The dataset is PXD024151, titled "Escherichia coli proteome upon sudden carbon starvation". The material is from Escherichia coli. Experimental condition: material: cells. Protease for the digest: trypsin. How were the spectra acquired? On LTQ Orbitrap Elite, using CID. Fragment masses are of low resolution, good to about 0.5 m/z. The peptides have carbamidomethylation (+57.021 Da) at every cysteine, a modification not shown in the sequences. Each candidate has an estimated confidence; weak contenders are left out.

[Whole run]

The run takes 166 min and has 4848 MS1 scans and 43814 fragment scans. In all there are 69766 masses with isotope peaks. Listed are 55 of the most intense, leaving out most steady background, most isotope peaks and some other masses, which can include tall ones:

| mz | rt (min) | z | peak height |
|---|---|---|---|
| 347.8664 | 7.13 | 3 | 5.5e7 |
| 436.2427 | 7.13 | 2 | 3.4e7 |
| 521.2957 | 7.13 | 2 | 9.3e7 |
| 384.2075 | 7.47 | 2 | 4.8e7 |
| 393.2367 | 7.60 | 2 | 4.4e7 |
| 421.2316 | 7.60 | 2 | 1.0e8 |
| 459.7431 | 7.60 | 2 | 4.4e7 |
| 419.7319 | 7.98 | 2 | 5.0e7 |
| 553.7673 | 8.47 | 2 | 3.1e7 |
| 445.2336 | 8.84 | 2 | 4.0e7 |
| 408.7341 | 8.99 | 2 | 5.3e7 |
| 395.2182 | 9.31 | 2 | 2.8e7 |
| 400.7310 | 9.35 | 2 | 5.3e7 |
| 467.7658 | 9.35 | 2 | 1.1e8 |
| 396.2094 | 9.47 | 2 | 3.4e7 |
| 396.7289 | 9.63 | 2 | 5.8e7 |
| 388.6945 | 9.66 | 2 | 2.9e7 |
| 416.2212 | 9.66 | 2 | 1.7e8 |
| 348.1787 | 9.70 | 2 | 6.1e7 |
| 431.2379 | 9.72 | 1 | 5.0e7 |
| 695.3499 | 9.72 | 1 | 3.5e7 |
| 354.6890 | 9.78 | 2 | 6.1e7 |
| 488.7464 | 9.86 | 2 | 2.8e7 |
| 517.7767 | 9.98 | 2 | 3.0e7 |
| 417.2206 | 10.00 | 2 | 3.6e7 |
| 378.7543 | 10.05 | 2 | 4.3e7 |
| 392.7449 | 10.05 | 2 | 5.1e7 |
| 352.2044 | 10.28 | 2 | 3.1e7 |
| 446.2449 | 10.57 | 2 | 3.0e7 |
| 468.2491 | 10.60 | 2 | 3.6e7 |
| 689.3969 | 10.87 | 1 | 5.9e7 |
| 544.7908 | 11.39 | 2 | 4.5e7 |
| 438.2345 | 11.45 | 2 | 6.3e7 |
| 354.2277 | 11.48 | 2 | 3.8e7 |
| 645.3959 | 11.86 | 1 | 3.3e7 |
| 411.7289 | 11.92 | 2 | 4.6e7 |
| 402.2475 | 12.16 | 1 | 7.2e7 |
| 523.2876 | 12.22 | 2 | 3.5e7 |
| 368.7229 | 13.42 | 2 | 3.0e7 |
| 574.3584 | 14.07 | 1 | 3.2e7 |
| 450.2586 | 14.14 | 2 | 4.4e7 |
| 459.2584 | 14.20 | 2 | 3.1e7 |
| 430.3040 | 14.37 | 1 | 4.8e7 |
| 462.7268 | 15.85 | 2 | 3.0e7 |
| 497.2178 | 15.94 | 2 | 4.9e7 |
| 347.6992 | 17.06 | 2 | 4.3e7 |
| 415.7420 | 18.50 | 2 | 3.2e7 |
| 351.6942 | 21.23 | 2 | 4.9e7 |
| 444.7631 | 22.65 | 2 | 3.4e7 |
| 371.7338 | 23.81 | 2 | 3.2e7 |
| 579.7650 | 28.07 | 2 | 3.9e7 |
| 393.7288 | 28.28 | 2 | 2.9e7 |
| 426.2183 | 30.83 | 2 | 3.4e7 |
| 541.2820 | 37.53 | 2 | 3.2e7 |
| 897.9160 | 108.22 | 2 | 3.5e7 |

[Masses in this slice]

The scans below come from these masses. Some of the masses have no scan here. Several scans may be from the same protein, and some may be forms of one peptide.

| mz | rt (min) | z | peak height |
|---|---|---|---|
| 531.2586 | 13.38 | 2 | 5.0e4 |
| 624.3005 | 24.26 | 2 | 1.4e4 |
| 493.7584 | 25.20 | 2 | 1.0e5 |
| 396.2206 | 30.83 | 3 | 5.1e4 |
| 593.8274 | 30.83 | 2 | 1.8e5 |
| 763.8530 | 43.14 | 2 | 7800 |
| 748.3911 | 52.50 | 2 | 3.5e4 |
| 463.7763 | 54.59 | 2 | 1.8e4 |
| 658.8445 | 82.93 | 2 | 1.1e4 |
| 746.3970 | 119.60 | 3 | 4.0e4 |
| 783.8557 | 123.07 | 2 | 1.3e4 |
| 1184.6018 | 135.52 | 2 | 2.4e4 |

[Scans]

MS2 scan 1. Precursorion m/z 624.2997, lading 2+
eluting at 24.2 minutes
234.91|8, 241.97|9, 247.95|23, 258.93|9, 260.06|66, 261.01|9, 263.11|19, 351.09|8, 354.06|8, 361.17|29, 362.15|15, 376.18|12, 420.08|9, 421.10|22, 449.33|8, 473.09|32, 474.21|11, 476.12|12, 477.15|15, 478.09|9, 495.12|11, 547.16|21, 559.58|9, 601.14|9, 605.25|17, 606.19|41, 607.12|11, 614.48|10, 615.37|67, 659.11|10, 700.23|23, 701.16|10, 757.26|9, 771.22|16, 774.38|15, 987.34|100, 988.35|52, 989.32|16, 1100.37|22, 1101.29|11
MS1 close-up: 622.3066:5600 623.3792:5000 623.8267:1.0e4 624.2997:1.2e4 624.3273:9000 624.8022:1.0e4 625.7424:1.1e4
Peak assignments: 547.16 y4 | 258.93 b2 +EE | 351.09 b6++ | 354.06 b3-H2O | 615.37 prec-H2O++
Possible sequences:
#1 EELAEEESRR, strong

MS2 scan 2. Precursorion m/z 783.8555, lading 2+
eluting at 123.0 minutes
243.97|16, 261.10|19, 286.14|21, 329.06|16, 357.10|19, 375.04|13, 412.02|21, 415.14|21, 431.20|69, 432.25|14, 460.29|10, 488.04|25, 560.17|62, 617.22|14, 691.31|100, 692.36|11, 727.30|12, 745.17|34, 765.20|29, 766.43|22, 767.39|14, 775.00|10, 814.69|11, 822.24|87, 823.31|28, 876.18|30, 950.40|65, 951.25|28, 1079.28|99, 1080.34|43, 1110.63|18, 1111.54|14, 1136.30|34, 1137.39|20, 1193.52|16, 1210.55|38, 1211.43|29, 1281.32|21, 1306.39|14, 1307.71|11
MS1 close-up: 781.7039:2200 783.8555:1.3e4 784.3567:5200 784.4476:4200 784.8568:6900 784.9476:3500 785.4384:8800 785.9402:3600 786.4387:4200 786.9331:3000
Peak assignments: 261.10 y2 +NK | 431.20 y4 +GL | 560.17 y5 +E | 691.31 y6 +M | 822.24 y7 +M | 950.40 y8 +Q | 1079.28 y9 +E | 1210.55 y10 +M | 1281.32 y11 +A | 286.14 b3 +IGD | 357.10 b4 +A | 488.04 b5 +M | 617.22 b6 +E | 745.17 b7 +Q | 876.18 b8 +M | 1136.30 b10 +ME | 1306.39 b12 +GL | 243.97 y2-NH3 | 329.06 a4 | 727.30 y13++ or b7-H2O | 1193.52 b11 or y10-NH3 | 775.00 prec-H2O++ | 432.25 y4 13C | 692.36 y6 13C | 823.31 y7 13C | 951.25 y8 13C | 1080.34 y9 13C | 1137.39 b10 13C | 1211.43 y10 13C
Possible sequences:
#1 IGDAMEQMMEGLNK, very strong

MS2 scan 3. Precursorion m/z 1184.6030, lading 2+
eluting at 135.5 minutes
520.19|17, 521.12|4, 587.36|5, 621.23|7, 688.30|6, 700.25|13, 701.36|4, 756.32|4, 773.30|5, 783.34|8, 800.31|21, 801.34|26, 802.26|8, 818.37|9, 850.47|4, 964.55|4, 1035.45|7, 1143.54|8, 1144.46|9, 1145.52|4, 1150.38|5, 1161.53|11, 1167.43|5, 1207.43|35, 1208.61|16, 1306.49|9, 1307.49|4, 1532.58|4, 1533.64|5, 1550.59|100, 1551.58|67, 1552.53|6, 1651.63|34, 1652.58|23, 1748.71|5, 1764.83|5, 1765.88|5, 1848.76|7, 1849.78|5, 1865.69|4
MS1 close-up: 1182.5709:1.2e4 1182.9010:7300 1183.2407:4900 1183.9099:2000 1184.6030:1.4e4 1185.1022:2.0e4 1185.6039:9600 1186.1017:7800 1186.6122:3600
Peak assignments: 520.19 y4 | 621.23 y5 +T | 850.47 y7 +TQ | 964.55 y8 +N | 1035.45 y9 +A | 1150.38 y10 +D | 1207.43 y11 +G | 1306.49 y12 +V | 1550.59 y14 +PF | 1651.63 y15 +T | 1764.83 y16 +L | 1865.69 y17 +T | 818.37 b8 | 1161.53 b11 +PFV | 1532.58 y14-H2O | 1533.64 y14-NH3 | 587.36 b6-NH3 | 700.25 b7-NH3 | 800.31 b8-H2O | 801.34 b8-NH3 | 1143.54 b11-H2O | 1144.46 b11-NH3 | 521.12 y4 13C | 701.36 b7-NH3 13C | 802.26 b8-NH3 13C | 1145.52 b11-NH3 13C | 1208.61 y11 13C | 1307.49 y12 13C | 1551.58 y14 13C | 1652.58 y15 13C | 1765.88 y16 13C
Possible sequences:
#1 GFIANTLTPFVGDANTQTPEFK, very strong

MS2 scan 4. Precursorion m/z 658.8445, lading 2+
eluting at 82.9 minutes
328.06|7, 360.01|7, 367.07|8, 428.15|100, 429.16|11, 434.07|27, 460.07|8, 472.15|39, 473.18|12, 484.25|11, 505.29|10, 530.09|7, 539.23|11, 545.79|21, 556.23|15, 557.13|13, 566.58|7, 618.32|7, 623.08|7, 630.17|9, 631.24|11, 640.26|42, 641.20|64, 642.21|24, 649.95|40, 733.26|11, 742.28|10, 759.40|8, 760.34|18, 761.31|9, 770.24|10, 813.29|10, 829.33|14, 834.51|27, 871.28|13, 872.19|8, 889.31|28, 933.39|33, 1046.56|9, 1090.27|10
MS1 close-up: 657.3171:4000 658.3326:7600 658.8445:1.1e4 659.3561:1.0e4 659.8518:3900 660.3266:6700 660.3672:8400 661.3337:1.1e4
Peak assignments: 428.15 y4 | 556.23 y5 +Q | 742.28 y6 +W | 829.33 y7 +S | 1090.27 y9 +TC | 545.79 y9++ | 328.06 b3 +LLT | 761.31 b6 +CSW | 889.31 b7 +Q | 539.23 y5-NH3 | 871.28 b7-H2O | 460.07 a4 | 733.26 a6 | 649.95 prec-H2O++ | 429.16 y4 13C | 872.19 b7-H2O 13C
Possible sequences:
#1 LLTCSWQPGVR, very strong

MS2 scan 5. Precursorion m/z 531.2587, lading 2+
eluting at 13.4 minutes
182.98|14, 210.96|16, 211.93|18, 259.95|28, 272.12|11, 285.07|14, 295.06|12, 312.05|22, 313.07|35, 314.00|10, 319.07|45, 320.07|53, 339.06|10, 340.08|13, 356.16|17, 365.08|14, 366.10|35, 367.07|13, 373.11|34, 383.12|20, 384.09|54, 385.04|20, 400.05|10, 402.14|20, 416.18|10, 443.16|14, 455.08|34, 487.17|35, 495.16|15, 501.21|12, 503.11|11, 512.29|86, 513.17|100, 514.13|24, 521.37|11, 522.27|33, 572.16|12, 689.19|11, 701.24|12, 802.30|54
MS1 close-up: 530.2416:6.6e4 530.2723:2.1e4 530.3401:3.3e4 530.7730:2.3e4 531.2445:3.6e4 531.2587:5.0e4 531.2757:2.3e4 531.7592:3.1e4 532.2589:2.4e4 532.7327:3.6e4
Peak assignments: 373.11 y3 +PTR | 501.21 y4 +Q | 572.16 y5 +A | 701.24 y6 +E | 802.30 y7 +T | 259.95 b2 +MQ | 689.19 b6 | 356.16 y3-NH3 | 522.27 prec-H2O++
Possible sequences:
#1 MQTEAQPTR, very strong

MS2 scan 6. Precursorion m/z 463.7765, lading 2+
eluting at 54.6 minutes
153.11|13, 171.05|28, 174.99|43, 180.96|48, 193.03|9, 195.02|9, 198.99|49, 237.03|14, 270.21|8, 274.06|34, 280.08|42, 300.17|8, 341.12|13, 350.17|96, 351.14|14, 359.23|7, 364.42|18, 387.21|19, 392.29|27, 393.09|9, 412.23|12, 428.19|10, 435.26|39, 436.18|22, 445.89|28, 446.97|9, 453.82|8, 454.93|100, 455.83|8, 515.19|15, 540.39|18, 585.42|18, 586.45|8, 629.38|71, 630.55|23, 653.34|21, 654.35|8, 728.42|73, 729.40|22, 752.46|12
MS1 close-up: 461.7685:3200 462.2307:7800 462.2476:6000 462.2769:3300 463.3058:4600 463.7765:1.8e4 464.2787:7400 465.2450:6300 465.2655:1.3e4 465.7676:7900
Peak assignments: 174.99 y1 +R | 274.06 y2 +V | 387.21 y3 +L | 515.19 y4 +Q | 629.38 y5 +N | 728.42 y6 +V | 198.99 b2 +[+26.0157]-AT | 412.23 b4 +VN | 540.39 b5 +Q | 653.34 b6 +L | 752.46 b7 +V | 180.96 b2-H2O | 280.08 b3-H2O | 171.05 a2 | 270.21 a3 | 454.93 prec-H2O++ | 630.55 y5 13C | 654.35 b6 13C | 729.40 y6 13C
Possible sequences:
#1 [+26.0157]-ATVNQLVR, moderate

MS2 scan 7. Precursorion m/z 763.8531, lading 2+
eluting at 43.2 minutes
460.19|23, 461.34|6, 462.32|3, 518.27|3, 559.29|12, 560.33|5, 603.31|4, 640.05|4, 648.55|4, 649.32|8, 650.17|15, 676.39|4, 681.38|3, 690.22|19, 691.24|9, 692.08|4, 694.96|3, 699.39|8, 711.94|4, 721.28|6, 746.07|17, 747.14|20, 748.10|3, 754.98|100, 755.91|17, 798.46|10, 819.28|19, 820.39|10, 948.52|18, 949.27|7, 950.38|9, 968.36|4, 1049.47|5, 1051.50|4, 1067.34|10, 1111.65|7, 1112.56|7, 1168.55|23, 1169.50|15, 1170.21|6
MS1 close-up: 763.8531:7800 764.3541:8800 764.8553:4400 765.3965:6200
Peak assignments: 460.19 y4 | 559.29 y5 +V | 819.28 y7 +EM | 948.52 y8 +E | 1111.65 y9 +Y | 1168.55 y10 +G | 699.39 y12++ +TK | 968.36 b8 | 1067.34 b9 +V | 950.38 b8-H2O | 1049.47 b9-H2O | 690.22 y6 or b6-H2O | 754.98 prec-H2O++ | 461.34 y4 13C | 560.33 y5 13C | 1169.50 y10 13C
Possible sequences:
#1 ETKGYEEMVNNGR, very strong

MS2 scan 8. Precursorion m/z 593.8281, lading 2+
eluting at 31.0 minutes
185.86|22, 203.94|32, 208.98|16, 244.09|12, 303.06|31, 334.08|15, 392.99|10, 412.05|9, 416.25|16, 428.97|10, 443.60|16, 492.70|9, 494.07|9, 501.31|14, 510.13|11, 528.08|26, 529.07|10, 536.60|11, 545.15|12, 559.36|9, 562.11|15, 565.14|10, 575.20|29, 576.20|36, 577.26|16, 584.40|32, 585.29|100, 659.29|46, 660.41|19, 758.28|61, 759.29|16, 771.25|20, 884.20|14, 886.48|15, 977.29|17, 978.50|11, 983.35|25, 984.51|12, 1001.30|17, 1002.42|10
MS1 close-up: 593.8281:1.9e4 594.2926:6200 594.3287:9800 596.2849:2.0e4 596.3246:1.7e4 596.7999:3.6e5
Peak assignments: 203.94 y2 +GK | 303.06 y3 +V | 416.25 y4 +I | 545.15 y5 +E | 659.29 y6 +N | 758.28 y7 +V | 886.48 y8 +K | 443.60 y8++ | 1001.30 y9 +D | 501.31 y9++ | 536.60 y10++ +A | 185.86 b2 +NA | 428.97 b4 +DK | 528.08 b5 +V | 771.25 b7 +NE | 884.20 b8 +I | 983.35 b9 +V | 412.05 b4-NH3 | 510.13 b5-H2O | 584.40 prec-H2O++ | 529.07 b5 13C | 660.41 y6 13C | 759.29 y7 13C | 984.51 b9 13C | 1002.42 y9 13C
Possible sequences:
#1 NADKVNEIVGK, very strong

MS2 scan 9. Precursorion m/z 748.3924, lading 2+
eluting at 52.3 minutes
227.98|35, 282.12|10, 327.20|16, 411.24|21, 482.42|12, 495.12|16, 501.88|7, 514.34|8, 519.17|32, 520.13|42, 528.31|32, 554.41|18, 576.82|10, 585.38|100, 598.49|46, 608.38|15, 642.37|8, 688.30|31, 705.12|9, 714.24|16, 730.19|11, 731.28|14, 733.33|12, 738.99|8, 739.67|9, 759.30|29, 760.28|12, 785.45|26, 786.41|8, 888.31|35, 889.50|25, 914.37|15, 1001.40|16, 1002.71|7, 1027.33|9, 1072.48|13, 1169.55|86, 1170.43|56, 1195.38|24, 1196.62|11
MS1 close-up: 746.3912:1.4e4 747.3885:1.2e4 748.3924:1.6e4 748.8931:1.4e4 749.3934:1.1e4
Peak assignments: 528.31 y4 | 688.30 y5 +C | 759.30 y6 +A | 888.31 y7 +E | 1001.40 y8 +L | 1072.48 y9 +A | 1169.55 y10 +P | 585.38 y10++ | 227.98 b2 +[+26.0157]-SN | 327.20 b3 +V | 495.12 b5 +PA | 608.38 b6 +L | 760.28 y6 13C | 889.50 y7 13C | 1170.43 y10 13C
Possible sequences:
#1 [+26.0157]-SNVPALEACPQKR, moderate

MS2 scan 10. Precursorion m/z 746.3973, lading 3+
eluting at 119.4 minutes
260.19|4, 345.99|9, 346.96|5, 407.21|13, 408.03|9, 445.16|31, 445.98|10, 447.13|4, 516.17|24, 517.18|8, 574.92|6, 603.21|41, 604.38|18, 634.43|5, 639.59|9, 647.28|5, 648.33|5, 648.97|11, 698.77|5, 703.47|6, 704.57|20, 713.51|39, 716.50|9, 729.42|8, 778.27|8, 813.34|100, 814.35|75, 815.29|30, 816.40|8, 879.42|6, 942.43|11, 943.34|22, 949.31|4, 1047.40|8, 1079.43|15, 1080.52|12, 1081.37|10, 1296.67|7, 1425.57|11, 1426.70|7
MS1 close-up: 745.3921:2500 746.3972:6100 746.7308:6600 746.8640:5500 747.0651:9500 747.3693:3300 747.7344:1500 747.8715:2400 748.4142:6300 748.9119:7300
Peak assignments: 260.19 y2 +IK | 445.16 y4 +GQ | 516.17 y5 +A | 603.21 y6 +S | 716.50 y7 +L | 813.34 y8 +P | 407.21 y8++ | 942.43 y9 +E | 778.27 b7 | 879.42 b8 +T | 1079.43 b10 +AE | 574.92 b11-H2O++ | 639.59 b12-H2O++ or b12-NH3++ | 445.98 y4 13C | 517.18 y5 13C | 604.38 y6 13C | 1080.52 b10 13C
Possible sequences:
#1 LDLLHSVTAESEEPLSAGQIK, very strong

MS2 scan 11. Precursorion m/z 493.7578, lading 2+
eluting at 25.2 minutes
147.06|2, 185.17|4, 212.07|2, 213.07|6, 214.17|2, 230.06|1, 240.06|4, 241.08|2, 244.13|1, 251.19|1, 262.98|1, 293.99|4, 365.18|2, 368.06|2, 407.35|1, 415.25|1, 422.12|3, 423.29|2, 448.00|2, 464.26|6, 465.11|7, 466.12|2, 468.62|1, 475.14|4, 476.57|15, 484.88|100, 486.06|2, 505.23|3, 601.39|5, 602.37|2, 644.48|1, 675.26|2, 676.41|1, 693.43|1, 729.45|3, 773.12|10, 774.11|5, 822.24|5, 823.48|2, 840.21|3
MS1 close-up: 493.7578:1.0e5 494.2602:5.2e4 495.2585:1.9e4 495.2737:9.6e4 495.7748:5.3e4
Peak assignments: 147.06 y1 +K | 293.99 y2 +F | 464.26 y4 +GL | 601.39 y5 +H | 729.45 y6 +Q | 240.06 b2-H2O | 505.23 b4-H2O | 822.24 b7-H2O | 484.88 prec-H2O++ | 602.37 y5 13C
Possible sequences:
#1 EQQHGLFK, very strong

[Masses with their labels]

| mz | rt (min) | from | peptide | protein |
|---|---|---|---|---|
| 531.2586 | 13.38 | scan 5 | MQTEAQPTR | uidR |
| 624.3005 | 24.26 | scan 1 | EELAEEESRR | yjbB |
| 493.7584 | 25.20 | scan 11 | EQQHGLFK | cmoB |
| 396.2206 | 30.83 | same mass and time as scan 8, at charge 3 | NADKVNEIVGK | dedD |
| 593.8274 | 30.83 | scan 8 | NADKVNEIVGK | dedD |
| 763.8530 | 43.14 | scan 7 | ETKGYEEMVNNGR | glcG |
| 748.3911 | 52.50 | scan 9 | [+26.0157]-SNVPALEACPQKR (uncertain) | rpsL, if the peptide is right |
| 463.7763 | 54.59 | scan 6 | [+26.0157]-ATVNQLVR (uncertain) | rpsL, if the peptide is right |
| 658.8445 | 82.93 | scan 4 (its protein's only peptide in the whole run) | LLTCSWQPGVR | yjfP (rests on one peptide) |
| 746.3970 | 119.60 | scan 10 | LDLLHSVTAESEEPLSAGQIK | cmoB |
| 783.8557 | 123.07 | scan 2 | IGDAMEQMMEGLNK | yjbB |
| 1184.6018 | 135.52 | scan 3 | GFIANTLTPFVGDANTQTPEFK | fdoG |

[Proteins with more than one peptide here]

- Scans 1 and 2: 2 peptides of Putative inorganic phosphate export protein YjbB (yjbB, Q8X5Z7). These scans cover residues 342-355 and 391-400 of its 543 residues.
- Scans 10 and 11: 2 peptides of tRNA U34 carboxymethyltransferase (cmoB, Q8XCH5). These scans cover residues 33-40 and 57-77 of its 323 residues.